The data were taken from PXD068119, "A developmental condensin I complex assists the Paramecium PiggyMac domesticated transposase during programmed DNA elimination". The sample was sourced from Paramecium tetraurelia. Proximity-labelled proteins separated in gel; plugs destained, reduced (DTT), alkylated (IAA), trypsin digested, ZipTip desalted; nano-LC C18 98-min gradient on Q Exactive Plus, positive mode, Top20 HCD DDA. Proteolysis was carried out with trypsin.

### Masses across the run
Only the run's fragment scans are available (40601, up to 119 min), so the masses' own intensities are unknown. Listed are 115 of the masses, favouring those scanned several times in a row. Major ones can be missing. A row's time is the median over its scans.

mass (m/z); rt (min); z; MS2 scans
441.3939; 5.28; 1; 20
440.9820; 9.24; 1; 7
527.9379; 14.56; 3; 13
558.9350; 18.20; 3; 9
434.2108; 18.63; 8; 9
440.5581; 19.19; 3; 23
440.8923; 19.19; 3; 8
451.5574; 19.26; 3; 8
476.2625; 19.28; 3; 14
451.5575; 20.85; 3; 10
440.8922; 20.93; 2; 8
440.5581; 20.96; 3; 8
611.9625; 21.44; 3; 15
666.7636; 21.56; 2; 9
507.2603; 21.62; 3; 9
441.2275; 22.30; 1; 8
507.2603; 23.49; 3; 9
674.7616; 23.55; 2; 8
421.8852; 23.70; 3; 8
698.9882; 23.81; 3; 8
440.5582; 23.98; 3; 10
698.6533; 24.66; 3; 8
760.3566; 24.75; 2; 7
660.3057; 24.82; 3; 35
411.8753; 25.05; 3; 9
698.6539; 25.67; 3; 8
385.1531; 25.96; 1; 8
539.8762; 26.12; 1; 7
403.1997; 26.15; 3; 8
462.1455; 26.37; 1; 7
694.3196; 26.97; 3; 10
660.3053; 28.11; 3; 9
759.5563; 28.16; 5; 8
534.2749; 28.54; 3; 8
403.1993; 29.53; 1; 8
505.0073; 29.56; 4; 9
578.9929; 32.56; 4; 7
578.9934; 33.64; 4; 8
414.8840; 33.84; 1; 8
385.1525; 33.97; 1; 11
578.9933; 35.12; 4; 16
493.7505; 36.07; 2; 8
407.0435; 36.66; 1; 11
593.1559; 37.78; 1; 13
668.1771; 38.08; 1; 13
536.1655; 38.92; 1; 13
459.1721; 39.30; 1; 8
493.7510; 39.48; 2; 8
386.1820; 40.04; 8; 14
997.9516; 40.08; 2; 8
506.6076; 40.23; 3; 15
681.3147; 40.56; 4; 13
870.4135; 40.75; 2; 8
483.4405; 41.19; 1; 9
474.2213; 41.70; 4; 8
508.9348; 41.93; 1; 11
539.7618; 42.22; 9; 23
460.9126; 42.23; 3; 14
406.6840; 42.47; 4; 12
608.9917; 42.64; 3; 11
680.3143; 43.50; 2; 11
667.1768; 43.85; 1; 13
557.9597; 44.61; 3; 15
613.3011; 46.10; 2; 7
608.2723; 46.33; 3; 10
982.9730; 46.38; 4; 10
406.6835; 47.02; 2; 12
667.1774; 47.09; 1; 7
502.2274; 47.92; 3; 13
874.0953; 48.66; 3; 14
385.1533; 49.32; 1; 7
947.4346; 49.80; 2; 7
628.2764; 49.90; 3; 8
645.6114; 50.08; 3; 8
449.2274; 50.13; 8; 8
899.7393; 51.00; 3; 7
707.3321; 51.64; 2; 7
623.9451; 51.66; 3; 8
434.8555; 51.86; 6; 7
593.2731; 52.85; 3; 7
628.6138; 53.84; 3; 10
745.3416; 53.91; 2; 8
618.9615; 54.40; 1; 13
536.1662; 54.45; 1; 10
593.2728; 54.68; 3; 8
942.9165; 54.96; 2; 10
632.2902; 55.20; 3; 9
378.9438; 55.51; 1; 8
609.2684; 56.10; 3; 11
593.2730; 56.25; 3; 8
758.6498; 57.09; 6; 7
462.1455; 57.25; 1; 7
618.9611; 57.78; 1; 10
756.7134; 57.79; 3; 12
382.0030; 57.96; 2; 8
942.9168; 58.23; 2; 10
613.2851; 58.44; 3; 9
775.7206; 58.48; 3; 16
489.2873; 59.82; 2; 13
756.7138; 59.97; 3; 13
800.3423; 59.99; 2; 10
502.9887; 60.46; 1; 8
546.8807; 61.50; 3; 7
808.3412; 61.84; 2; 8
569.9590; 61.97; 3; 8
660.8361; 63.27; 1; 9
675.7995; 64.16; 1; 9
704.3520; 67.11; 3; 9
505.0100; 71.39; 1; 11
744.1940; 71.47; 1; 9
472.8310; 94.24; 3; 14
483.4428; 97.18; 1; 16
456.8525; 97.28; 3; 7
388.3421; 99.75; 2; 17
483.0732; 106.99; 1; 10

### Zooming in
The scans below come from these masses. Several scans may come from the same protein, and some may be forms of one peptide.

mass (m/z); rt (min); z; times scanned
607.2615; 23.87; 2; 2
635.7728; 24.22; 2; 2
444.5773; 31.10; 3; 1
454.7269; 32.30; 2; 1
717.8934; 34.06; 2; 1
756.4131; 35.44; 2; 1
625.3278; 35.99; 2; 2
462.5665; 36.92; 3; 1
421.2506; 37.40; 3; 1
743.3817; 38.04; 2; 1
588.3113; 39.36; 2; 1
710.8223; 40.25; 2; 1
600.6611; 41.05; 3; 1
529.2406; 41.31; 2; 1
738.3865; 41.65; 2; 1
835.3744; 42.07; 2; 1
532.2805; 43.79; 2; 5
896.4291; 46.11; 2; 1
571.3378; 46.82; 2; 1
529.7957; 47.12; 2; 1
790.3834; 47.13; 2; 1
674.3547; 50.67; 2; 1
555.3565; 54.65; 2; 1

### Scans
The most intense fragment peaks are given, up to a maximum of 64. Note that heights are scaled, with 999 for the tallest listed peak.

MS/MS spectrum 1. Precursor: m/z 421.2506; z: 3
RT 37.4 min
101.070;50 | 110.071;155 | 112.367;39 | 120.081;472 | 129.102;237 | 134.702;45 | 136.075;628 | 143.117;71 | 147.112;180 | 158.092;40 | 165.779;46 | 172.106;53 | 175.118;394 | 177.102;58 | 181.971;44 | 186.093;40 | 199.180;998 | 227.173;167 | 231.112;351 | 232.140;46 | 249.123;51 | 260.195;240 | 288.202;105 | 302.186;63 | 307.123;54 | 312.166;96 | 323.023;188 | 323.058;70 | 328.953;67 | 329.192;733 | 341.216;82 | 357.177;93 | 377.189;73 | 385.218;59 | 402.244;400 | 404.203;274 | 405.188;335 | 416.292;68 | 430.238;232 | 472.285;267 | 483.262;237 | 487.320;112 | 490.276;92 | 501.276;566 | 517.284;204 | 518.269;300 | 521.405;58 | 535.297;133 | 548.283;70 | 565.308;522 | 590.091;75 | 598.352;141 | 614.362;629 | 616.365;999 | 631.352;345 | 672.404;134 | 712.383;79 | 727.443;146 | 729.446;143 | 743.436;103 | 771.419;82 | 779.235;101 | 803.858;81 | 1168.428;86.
Explained peaks: a1 = 101.070 | Imm-H = 110.071 | a2 = 158.092 | y1 = 175.118 | y2 = 232.140 | y3-NH3 = 312.166 | y3 = 329.192 | b4-H2O = 404.203 | b4-NH3 = 405.188 | y4 = 430.238 | y5-H2O = 483.262 | y5 = 501.276 | b5-H2O = 517.284 | b5-NH3 = 518.269 | b5 = 535.297 | y6 = 614.362 | b6-NH3 = 631.352 | y7 = 727.443
Possible identities:
#1 QGVHIIIATPGR, 99%
From: RNA helicase (GSPATT00012605001, A0D232)

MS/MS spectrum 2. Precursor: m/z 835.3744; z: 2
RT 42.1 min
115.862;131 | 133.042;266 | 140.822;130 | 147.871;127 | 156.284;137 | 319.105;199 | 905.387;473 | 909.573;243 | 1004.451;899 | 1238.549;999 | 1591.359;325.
Explained peaks: Imm-C(cam) = 133.042 | b3 = 319.105 | y7 = 905.387 | y8 = 1004.451 | b11 = 1238.549
Possible identities:
#1 TGC[Carbamidomethyl]LSFVC[Carbamidomethyl]ANQQER, 90%
From: aspartate transaminase (GSPATT00011187001, A0CXN8)

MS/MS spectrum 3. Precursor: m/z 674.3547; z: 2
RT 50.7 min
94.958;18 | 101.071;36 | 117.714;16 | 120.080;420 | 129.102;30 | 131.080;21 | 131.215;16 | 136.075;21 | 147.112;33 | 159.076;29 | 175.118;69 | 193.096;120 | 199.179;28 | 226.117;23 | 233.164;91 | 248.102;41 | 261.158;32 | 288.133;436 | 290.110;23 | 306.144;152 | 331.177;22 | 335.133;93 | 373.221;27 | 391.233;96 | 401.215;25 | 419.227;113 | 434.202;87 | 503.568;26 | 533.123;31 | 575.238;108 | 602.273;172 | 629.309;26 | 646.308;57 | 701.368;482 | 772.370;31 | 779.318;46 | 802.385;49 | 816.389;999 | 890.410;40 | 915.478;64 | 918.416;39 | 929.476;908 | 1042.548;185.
Explained peaks: Imm-Q = 101.071 | Imm-F = 120.080 | a2 = 131.080 | b2 = 159.076 | y1 = 175.118 | internal FL-CO = 233.164 | internal FL = 261.158 | b3-H2O = 288.133 | b3 = 306.144 | a4 = 391.233 | b4-H2O = 401.215 | b4 = 419.227 | y6 = 701.368 | y7 = 816.389 | y8 = 929.476 | y9 = 1042.548
Possible identities:
#1 GTFLIDGNQNLR, 99%
From: thioredoxin-dependent peroxiredoxin (GSPATT00036166001, A0C8B6)

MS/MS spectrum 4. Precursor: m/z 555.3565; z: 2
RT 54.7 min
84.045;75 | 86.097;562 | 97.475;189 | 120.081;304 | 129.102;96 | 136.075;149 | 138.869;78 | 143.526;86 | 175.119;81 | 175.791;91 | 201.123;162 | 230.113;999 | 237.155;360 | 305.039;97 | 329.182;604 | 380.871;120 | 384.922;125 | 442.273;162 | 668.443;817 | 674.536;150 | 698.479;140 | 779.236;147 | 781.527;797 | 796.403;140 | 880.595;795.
Explained peaks: Imm-Q-NH3 = 84.045 | Imm-L/I = 86.097 | y1 = 175.119 | b2 = 230.113 | b3 = 329.182 | y7 = 781.527 | y8 = 880.595
Possible identities:
#1 TQVIILAPVR, 99%
From: RNA helicase (GSPATT00012605001, A0D232)

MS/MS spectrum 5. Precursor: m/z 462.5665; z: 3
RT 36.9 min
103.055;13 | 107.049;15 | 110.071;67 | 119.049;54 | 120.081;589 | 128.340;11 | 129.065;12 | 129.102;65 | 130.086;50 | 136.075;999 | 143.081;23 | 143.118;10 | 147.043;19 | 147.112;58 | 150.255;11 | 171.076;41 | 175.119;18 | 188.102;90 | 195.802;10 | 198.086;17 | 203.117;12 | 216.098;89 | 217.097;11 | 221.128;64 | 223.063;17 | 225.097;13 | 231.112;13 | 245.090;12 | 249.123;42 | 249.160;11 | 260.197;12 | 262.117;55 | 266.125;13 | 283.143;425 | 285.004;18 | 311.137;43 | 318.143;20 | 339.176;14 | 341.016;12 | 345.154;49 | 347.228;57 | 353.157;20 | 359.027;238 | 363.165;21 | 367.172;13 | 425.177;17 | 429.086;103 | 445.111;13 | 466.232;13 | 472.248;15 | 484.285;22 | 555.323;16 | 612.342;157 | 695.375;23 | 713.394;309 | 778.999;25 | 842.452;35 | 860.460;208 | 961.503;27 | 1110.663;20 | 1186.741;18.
Explained peaks: Imm-H = 110.071 | Imm-F = 120.081 | internal GA = 129.065 | y1-H2O = 129.102 | y1-NH3 = 130.086 | Imm-Y = 136.075 | y1 = 147.112 | internal NT-CO = 188.102 | internal NT-H2O = 198.086 | internal NT = 216.098 | internal TF-CO = 221.128 | internal HS = 225.097 | internal TF-H2O = 231.112 | internal TF = 249.123 | y2 = 260.197 | internal FN = 262.117 | internal GAH = 266.125 | a2 = 283.143 | b2 = 311.137 | internal FNT-H2O = 345.154 | y3 = 347.228 | internal GAHS = 353.157 | internal FNT = 363.165 | internal TGAH = 367.172 | b3 = 425.177 | y9-H2O++ = 472.248 | y4 = 484.285 | y5 = 555.323 | y6 = 612.342 | y7-H2O = 695.375 | y7 = 713.394 | y8-H2O = 842.452 | y8 = 860.460 | y9 = 961.503
Possible identities:
#1 YFNTFTGAHSLK, 99%
From: 60S ribosomal protein L37a (GSPATT00022135001, A0E0Z9)

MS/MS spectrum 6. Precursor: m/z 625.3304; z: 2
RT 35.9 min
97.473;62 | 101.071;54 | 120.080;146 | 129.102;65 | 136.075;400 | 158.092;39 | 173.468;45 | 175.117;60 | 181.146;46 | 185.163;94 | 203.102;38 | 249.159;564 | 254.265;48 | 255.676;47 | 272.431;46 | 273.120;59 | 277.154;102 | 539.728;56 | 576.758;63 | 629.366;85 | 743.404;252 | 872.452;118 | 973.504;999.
Explained peaks: Imm-Y = 136.075 | y1-NH3 = 158.092 | y1 = 175.117 | a2 = 249.159 | b2 = 277.154 | y6 = 629.366 | y7 = 743.404 | y8 = 872.452 | y9 = 973.504
Possible identities:
#1 YITENGLAVNR, 99%
From: Methionine aminopeptidase (GSPATT00032184001, A0BTT5)

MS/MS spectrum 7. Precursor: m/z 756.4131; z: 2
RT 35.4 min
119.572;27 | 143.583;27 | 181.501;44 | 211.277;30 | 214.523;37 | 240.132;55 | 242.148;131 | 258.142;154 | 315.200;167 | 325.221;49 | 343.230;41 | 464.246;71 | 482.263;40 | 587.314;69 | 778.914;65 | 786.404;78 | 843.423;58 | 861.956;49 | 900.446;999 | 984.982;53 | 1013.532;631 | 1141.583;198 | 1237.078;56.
Explained peaks: b3-H2O = 240.132 | internal LQ = 242.148 | b3 = 258.142 | y3 = 315.200 | b5-NH3 = 482.263 | y6 = 587.314 | y9 = 786.404 | y10 = 843.423 | y11 = 900.446 | y12 = 1013.532 | y13 = 1141.583
Possible identities:
#1 VGTLQLGGGAASNAPAK, 99%
From: Chromosome undetermined scaffold_11, whole genome shotgun sequence (GSPATT00003155001, A0BIU4)

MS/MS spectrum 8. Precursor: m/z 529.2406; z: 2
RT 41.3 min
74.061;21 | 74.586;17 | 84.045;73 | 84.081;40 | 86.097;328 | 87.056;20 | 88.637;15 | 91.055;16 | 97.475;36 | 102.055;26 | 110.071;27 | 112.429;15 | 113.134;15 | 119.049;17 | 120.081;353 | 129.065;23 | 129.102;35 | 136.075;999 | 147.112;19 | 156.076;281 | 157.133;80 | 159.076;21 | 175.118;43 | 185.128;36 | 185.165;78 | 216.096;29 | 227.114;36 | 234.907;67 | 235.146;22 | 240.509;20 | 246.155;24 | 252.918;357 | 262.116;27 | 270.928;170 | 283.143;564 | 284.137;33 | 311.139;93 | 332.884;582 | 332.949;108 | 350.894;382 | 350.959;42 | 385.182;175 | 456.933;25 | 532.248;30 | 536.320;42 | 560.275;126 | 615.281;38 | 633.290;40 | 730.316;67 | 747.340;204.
Compared with scan 5, this peptide measures about 328.21 Da lighter. The peaks in common include that scan's b2. Moved by the same mass: that scan's y4 to 156.076 (y1 here), y5 to 227.114 (y2 here), y6 to 284.137 (y3 here), y7 to 385.182 (y4 here), y8 to 532.248 (y5 here).
Explained peaks: Imm-T = 74.061 | Imm-N = 87.056 | Imm-H = 110.071 | Imm-F = 120.081 | internal GA = 129.065 | Imm-Y = 136.075 | y1 = 156.076 | internal TG = 159.076 | internal NT = 216.096 | y2 = 227.114 | internal FN = 262.116 | a2 = 283.143 | y3 = 284.137 | b2 = 311.139 | y4 = 385.182 | y5 = 532.248 | y6-H2O = 615.281 | y7-NH3 = 730.316 | y7 = 747.340
Possible identities:
#1 YFNTFTGAH, 99%
From: 60S ribosomal protein L37a (GSPATT00022135001, A0E0Z9)

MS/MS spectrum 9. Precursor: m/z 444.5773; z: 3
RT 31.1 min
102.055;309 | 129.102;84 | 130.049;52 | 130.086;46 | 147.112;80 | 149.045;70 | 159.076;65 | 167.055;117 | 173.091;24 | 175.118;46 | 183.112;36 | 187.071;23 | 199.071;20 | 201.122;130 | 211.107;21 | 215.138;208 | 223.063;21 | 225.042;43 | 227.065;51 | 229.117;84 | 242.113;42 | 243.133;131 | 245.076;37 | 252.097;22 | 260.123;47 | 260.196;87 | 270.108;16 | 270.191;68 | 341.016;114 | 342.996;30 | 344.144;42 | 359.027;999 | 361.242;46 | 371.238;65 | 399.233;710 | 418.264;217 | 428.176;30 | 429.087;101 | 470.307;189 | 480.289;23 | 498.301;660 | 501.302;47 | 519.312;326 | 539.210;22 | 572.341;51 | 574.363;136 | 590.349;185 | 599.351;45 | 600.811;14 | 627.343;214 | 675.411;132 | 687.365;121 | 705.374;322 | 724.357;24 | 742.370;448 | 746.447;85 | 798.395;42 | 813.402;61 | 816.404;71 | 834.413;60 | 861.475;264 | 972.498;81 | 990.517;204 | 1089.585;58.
Explained peaks: Imm-E = 102.055 | y1-H2O = 129.102 | y1-NH3 = 130.086 | y1 = 147.112 | internal TG = 159.076 | internal AT = 173.091 | internal DA = 187.071 | y4-NH3++ = 201.122 | internal EV-H2O = 211.107 | internal TL = 215.138 | internal ED-H2O = 227.065 | internal EV = 229.117 | internal TGT-H2O = 242.113 | internal LE = 243.133 | internal ED = 245.076 | internal TGT = 260.123 | y2 = 260.196 | b2 = 270.191 | internal VED = 344.144 | y3 = 361.242 | a3 = 371.238 | b3 = 399.233 | y4 = 418.264 | a4 = 470.307 | b4-H2O = 480.289 | b4 = 498.301 | y5-H2O = 501.302 | y5 = 519.312 | y6-H2O = 572.341 | y6 = 590.349 | a5 = 599.351 | b5 = 627.343 | y7-H2O = 687.365 | y7 = 705.374 | b6-H2O = 724.357 | b6 = 742.370 | b7 = 813.402 | y8-H2O = 816.404 | y8 = 834.413
Possible identities:
#1 RLEVEDATGTLK, 99%
From: Uncharacterized protein (GSPATT00025291001, A0EB90)

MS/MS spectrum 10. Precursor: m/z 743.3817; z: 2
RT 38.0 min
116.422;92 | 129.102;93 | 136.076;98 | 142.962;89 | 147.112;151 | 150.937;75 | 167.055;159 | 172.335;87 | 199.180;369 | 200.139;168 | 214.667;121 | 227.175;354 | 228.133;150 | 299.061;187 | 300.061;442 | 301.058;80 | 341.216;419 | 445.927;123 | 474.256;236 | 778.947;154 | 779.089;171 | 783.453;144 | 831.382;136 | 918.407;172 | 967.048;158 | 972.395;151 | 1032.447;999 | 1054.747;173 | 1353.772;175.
Explained peaks: y1-H2O = 129.102 | y1 = 147.112 | a2 = 199.180 | internal LN-CO = 200.139 | b2 = 227.175 | internal LN = 228.133 | b3 = 341.216 | y4 = 474.256 | y7 = 831.382 | y8 = 918.407 | y9 = 1032.447
Possible identities:
#1 LLNLNSNENPTEK, 99%
From: Cleavage/polyadenylation specificity factor A subunit C-terminal domain-containing protein (GSPATT00011460001, A0CYJ3)

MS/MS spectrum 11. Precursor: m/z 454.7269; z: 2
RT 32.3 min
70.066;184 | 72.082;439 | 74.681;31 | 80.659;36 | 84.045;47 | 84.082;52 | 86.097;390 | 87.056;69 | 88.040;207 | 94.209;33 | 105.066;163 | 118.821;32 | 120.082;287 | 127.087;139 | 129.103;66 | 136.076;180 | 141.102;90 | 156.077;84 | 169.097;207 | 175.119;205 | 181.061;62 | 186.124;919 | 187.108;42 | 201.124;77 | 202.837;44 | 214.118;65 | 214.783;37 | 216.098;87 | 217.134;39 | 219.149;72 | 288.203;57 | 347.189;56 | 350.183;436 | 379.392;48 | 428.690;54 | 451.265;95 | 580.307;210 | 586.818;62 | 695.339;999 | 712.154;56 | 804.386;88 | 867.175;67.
Explained peaks: Imm-V = 72.082 | Imm-E-H2O = 84.045 | Imm-L/I = 86.097 | a1 = 87.056 | Imm-D = 88.040 | Imm-Y = 136.076 | y1 = 175.119 | a2 = 186.124 | b2 = 214.118 | y2 = 288.203 | y3 = 451.265 | y4 = 580.307 | y5 = 695.339
Possible identities:
#1 NVDEYLR, 98%
From: thioredoxin-dependent peroxiredoxin (GSPATT00036166001, A0C8B6)

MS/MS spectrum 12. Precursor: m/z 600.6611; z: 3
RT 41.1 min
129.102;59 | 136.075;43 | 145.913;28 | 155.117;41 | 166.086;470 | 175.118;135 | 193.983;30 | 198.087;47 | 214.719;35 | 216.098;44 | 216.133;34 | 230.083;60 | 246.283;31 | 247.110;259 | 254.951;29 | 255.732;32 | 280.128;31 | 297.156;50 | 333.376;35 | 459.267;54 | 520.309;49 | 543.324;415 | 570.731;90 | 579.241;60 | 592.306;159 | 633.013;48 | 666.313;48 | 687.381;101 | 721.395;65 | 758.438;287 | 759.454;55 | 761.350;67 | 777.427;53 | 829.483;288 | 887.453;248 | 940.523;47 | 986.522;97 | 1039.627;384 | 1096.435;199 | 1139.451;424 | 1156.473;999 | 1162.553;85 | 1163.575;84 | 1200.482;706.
Explained peaks: y1 = 175.118 | b2 = 247.110 | y10++ = 520.309 | y5 = 543.324 | y7 = 758.438 | b7 = 761.350 | y15++ = 777.427 | y8 = 829.483 | y10 = 1039.627
Possible identities:
#1 VM[Oxidation]LGETNPLASKPGTIR, 90%
From: Nucleoside diphosphate kinase (GSPATT00001168001, A0CVZ9)

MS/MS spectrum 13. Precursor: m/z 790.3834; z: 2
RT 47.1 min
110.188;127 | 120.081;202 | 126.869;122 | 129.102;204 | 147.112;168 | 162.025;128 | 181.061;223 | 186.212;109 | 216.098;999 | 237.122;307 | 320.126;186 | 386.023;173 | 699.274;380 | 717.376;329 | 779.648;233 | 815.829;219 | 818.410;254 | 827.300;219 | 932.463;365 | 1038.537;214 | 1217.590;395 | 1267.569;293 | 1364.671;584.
Explained peaks: Imm-F = 120.081 | y1-H2O = 129.102 | y1 = 147.112 | b2 = 216.098 | internal FGD = 320.126 | y6 = 717.376 | y7 = 818.410 | y8 = 932.463 | y11 = 1217.590 | y12 = 1364.671
Possible identities:
#1 SQFGDLNTAEQIEK, 90%
From: Uncharacterized protein (GSPATT00031325001, A0BRC7)

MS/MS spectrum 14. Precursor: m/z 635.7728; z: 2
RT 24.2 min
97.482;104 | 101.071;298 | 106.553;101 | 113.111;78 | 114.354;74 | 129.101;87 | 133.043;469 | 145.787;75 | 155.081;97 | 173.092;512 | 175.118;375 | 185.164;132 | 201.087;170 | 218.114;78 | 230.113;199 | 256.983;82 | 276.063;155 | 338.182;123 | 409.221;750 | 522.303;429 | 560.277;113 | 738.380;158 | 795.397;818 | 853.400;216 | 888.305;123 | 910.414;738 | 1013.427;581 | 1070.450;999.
Explained peaks: Imm-C(cam) = 133.043 | a2 = 173.092 | y1 = 175.118 | b2 = 201.087 | internal C[Carbamidomethyl]D = 276.063 | y2 = 338.182 | y3 = 409.221 | y4 = 522.303 | y6 = 795.397 | y7 = 910.414 | y8 = 1070.450
Possible identities:
#1 AEC[Carbamidomethyl]DSE[Carbamidomethyl]IAYR, 60%
#2 AEC[Carbamidomethyl]D[Carbamidomethyl]SEIAYR, 10%
From: Uncharacterized protein (GSPATT00025291001, A0EB90), if the peptide is right

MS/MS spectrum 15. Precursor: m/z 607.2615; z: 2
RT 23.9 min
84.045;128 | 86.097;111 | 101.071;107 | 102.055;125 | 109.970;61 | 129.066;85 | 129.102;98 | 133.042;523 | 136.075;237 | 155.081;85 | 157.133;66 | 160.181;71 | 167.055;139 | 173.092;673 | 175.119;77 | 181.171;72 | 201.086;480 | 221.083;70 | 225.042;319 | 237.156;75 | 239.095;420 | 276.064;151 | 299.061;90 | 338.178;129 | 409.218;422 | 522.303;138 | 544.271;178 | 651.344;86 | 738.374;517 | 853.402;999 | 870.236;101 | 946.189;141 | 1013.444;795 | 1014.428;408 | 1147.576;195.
Explained peaks: Imm-E-H2O = 84.045 | Imm-L/I = 86.097 | Imm-E = 102.055 | Imm-C(cam) = 133.042 | Imm-Y = 136.075 | a2 = 173.092 | y1 = 175.119 | b2 = 201.086 | internal C[Carbamidomethyl]D = 276.064 | y2 = 338.178 | y3 = 409.218 | y4 = 522.303 | y5 = 651.344 | y6 = 738.374 | y7 = 853.402 | y8 = 1013.444
Possible identities:
#1 AEC[Carbamidomethyl]DSEIAYR, 99%
From: Uncharacterized protein (GSPATT00025291001, A0EB90)

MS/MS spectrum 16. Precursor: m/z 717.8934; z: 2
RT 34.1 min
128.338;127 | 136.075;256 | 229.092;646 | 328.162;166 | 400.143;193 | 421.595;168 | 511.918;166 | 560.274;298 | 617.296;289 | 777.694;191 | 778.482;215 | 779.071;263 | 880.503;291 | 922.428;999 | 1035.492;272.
Explained peaks: b2 = 229.092 | b3 = 328.162 | y8 = 880.503
Possible identities:
#1 NNVQVALQNIGHK, 85%
From: Triosephosphate isomerase (GSPATT00033421001, A0BYF1)

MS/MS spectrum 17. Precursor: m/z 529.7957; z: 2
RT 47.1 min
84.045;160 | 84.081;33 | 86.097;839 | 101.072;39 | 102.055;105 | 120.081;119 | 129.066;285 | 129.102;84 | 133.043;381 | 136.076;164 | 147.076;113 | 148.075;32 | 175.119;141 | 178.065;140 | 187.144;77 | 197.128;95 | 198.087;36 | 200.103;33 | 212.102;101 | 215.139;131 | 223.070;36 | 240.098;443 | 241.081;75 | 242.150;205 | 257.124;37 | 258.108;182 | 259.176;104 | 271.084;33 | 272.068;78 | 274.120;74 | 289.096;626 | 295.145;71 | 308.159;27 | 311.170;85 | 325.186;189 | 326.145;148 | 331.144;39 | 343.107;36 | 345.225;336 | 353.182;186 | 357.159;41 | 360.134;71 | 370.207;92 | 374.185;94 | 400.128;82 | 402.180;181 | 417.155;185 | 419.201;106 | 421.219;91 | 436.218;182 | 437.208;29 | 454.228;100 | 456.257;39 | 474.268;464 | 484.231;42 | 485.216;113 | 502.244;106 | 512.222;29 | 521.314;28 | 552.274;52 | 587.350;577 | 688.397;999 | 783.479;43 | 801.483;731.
Explained peaks: Imm-E-H2O = 84.045 | Imm-L/I = 86.097 | Imm-Q = 101.072 | a1 = 102.055 | y1 = 175.119 | internal LT-CO = 187.144 | internal LT-H2O = 197.128 | internal LT = 215.139 | b2-H2O = 240.098 | b2-NH3 = 241.081 | internal QL = 242.150 | b2 = 258.108 | y3 = 345.225 | b3-H2O = 353.182 | b4-H2O = 454.228 | y4-H2O = 456.257 | y4 = 474.268 | y5 = 587.350 | y6 = 688.397 | y7-H2O = 783.479 | y7 = 801.483
Possible identities:
#1 EQLTLEGIR, 99%
From: RNA helicase (GSPATT00012605001, A0D232)

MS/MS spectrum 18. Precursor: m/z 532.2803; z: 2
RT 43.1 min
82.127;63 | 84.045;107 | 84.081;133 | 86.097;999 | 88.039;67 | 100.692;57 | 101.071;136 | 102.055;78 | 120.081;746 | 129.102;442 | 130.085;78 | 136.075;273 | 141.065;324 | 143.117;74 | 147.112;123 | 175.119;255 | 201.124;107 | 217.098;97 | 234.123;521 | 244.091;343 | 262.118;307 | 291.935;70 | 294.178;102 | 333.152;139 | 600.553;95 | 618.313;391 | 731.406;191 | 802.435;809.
Explained peaks: Imm-E-H2O = 84.045 | Imm-L/I = 86.097 | Imm-E = 102.055 | Imm-F = 120.081 | y1 = 175.119 | internal IS = 201.124 | a2 = 234.123 | b2 = 262.118 | b3 = 333.152 | y5 = 618.313 | y6 = 731.406 | y7 = 802.435
Possible identities:
#1 NFAISNIER, 75%
From: Dolichyl-diphosphooligosaccharide--protein glycosyltransferase subunit 1 (GSPATT00037799001, A0CEZ3), if the peptide is right

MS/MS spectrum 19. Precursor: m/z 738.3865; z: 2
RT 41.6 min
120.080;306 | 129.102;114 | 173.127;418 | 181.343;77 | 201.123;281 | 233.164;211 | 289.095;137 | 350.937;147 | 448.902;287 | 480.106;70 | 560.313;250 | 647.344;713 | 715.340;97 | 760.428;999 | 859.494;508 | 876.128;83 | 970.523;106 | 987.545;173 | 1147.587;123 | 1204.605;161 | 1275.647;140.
Explained peaks: a2 = 173.127 | b2 = 201.123 | internal C[Carbamidomethyl]Q = 289.095 | y6 = 560.313 | y7 = 647.344 | y8 = 760.428 | y9 = 859.494 | y10-NH3 = 970.523 | y10 = 987.545 | y11 = 1147.587 | y12 = 1204.605 | y13 = 1275.647
Possible identities:
#1 SIAGC[Carbamidomethyl]QVLSGTGAVR, 99%
From: aspartate transaminase (GSPATT00011187001, A0CXN8)

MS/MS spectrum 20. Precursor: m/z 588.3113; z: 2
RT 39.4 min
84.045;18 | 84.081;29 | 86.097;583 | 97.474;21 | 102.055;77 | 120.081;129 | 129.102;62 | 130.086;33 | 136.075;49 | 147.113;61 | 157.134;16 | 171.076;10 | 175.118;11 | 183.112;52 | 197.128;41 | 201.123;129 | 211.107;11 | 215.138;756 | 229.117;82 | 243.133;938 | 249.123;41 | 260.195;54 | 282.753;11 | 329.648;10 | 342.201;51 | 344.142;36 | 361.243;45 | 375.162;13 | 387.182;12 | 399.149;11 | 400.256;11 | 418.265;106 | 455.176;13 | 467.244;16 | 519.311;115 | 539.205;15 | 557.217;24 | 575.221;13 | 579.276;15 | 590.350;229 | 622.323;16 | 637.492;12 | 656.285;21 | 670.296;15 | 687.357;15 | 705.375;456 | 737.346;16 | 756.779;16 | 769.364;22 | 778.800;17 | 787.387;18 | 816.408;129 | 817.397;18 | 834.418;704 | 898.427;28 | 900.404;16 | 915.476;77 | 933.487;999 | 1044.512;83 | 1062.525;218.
Compared with scan 9, the neutral mass is about 156.10 Da lighter. The peaks in common include scan 9's y1, y2, y3, y4, y5, y6, y7 and y8. Shifted by that mass: that scan's b3 to 243.133 (b2 here), b4 to 342.201 (b3 here).
Explained peaks: Imm-E-H2O = 84.045 | Imm-K-NH3 = 84.081 | Imm-L/I = 86.097 | Imm-E = 102.055 | y1-H2O = 129.102 | y1-NH3 = 130.086 | y1 = 147.113 | internal EV-CO = 201.123 | internal EV-H2O = 211.107 | a2 = 215.138 | internal EV = 229.117 | b2 = 243.133 | y2 = 260.195 | b3 = 342.201 | internal VED = 344.142 | y3 = 361.243 | y4-H2O = 400.256 | y4 = 418.265 | y9++ = 467.244 | y5 = 519.311 | y6 = 590.350 | y7-H2O = 687.357 | y7 = 705.375 | y8-H2O = 816.408 | y8-NH3 = 817.397 | y8 = 834.418 | y9-H2O = 915.476 | y9 = 933.487 | y10-H2O = 1044.512 | y10 = 1062.525
Possible identities:
#1 LEVEDATGTLK, 99%
From: Uncharacterized protein (GSPATT00025291001, A0EB90)

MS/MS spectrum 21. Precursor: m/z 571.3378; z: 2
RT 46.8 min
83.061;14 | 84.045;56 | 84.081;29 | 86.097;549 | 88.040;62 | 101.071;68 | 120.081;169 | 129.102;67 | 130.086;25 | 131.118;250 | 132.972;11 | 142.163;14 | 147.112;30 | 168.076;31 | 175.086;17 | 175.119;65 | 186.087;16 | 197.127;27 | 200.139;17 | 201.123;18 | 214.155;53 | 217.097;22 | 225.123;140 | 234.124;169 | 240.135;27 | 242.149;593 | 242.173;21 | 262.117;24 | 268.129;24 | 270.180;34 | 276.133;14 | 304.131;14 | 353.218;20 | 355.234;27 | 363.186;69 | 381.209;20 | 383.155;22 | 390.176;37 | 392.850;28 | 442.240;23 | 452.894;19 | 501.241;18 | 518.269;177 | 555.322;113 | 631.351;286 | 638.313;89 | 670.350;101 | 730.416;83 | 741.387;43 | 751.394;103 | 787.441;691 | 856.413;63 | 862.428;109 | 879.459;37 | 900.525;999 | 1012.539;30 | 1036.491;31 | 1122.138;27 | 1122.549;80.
Explained peaks: Imm-Q-NH3 = 84.045 | Imm-L/I = 86.097 | Imm-Q = 101.071 | y1 = 175.119 | internal LS = 201.123 | a2 = 214.155 | b2-NH3 = 225.123 | b2 = 242.149 | internal LGV = 270.180 | b3 = 355.234 | y4-NH3 = 501.241 | y4 = 518.269 | y5 = 631.351 | y6 = 730.416 | y7 = 787.441 | y8 = 900.525
Possible identities:
#1 LQLGVLSQQR, 99%
From: Fibronectin type-III domain-containing protein (GSPATT00034037001, A0C194)

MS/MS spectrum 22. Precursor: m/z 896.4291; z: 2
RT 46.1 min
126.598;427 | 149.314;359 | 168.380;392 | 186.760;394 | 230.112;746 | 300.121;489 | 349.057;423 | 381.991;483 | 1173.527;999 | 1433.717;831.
Explained peaks: b2 = 230.112 | y10 = 1173.527 | y12 = 1433.717
Possible identities:
#1 TQEFLNEESINTNPR, 60%
From: DUF4200 domain-containing protein (GSPATT00028743001, A0BGP1), if the peptide is right

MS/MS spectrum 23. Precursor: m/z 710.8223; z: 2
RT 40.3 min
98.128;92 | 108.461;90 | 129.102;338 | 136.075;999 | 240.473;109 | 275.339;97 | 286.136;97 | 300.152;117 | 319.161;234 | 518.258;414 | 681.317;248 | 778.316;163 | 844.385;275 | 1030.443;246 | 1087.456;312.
Explained peaks: y1-H2O = 129.102 | Imm-Y = 136.075 | y3 = 319.161 | y5 = 518.258 | y6 = 681.317 | y7 = 844.385 | y9 = 1030.443 | y10 = 1087.456
Possible identities:
#1 LGYGDAYYAQN[Deamidated]GK, 90%
From: aspartate transaminase (GSPATT00011187001, A0CXN8)

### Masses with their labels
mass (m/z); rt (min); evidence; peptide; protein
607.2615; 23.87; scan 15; AEC[Carbamidomethyl]DSEIAYR; Uncharacterized protein (A0EB90)
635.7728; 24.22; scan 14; AEC[Carbamidomethyl]DSE[Carbamidomethyl]IAYR (uncertain); Uncharacterized protein (A0EB90), if the peptide is right
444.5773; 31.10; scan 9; RLEVEDATGTLK; Uncharacterized protein (A0EB90)
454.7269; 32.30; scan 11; NVDEYLR; thioredoxin-dependent peroxiredoxin (A0C8B6)
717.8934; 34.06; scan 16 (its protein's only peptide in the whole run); NNVQVALQNIGHK; Triosephosphate isomerase (A0BYF1) (rests on one peptide)
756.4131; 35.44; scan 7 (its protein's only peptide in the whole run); VGTLQLGGGAASNAPAK; Chromosome undetermined scaffold_11, whole genome shotgun sequence (A0BIU4) (rests on one peptide)
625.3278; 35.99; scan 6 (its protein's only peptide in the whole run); YITENGLAVNR; Methionine aminopeptidase (A0BTT5) (rests on one peptide)
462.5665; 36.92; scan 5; YFNTFTGAHSLK; 60S ribosomal protein L37a (A0E0Z9)
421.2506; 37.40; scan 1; QGVHIIIATPGR; RNA helicase (A0D232)
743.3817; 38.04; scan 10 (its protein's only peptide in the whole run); LLNLNSNENPTEK; Cleavage/polyadenylation specificity factor A subunit C-terminal domain-containing protein (A0CYJ3) (rests on one peptide)
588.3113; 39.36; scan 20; LEVEDATGTLK; Uncharacterized protein (A0EB90)
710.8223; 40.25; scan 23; LGYGDAYYAQN[Deamidated]GK; aspartate transaminase (A0CXN8)
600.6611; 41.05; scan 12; VM[Oxidation]LGETNPLASKPGTIR; Nucleoside diphosphate kinase (A0CVZ9)
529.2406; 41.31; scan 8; YFNTFTGAH; 60S ribosomal protein L37a (A0E0Z9)
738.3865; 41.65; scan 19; SIAGC[Carbamidomethyl]QVLSGTGAVR; aspartate transaminase (A0CXN8)
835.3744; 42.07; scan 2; TGC[Carbamidomethyl]LSFVC[Carbamidomethyl]ANQQER; aspartate transaminase (A0CXN8)
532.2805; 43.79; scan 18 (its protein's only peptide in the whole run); NFAISNIER (uncertain); Dolichyl-diphosphooligosaccharide--protein glycosyltransferase subunit 1 (A0CEZ3), if the peptide is right (rests on one peptide)
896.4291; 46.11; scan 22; TQEFLNEESINTNPR (uncertain); DUF4200 domain-containing protein (A0BGP1), if the peptide is right
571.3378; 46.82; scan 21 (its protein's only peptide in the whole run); LQLGVLSQQR; Fibronectin type-III domain-containing protein (A0C194) (rests on one peptide)
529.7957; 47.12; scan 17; EQLTLEGIR; RNA helicase (A0D232)
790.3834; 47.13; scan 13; SQFGDLNTAEQIEK; Uncharacterized protein (A0BRC7)
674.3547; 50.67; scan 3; GTFLIDGNQNLR; thioredoxin-dependent peroxiredoxin (A0C8B6)
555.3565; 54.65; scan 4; TQVIILAPVR; RNA helicase (A0D232)

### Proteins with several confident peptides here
- Scans 1, 4 and 17: 3 peptides of RNA helicase (GSPATT00012605001, A0D232). These scans cover residues 125-134, 173-184 and 263-271 of its 434 residues.
- Scans 2, 19 and 23: 3 peptides of aspartate transaminase (GSPATT00011187001, A0CXN8). These scans cover residues 92-119 and 268-281 of its 414 residues.
- Scans 3 and 11: 2 peptides of thioredoxin-dependent peroxiredoxin (GSPATT00036166001, A0C8B6). These scans cover residues 128-139 and 151-157 of its 201 residues.
- Scans 5 and 8: 2 peptides of 60S ribosomal protein L37a (GSPATT00022135001, A0E0Z9). These scans cover residues 37-48 of its 145 residues.
- Scans 9, 15 and 20: 3 peptides of Uncharacterized protein (GSPATT00025291001, A0EB90). These scans cover residues 79-100 of its 350 residues. Scan 14 may belong here too.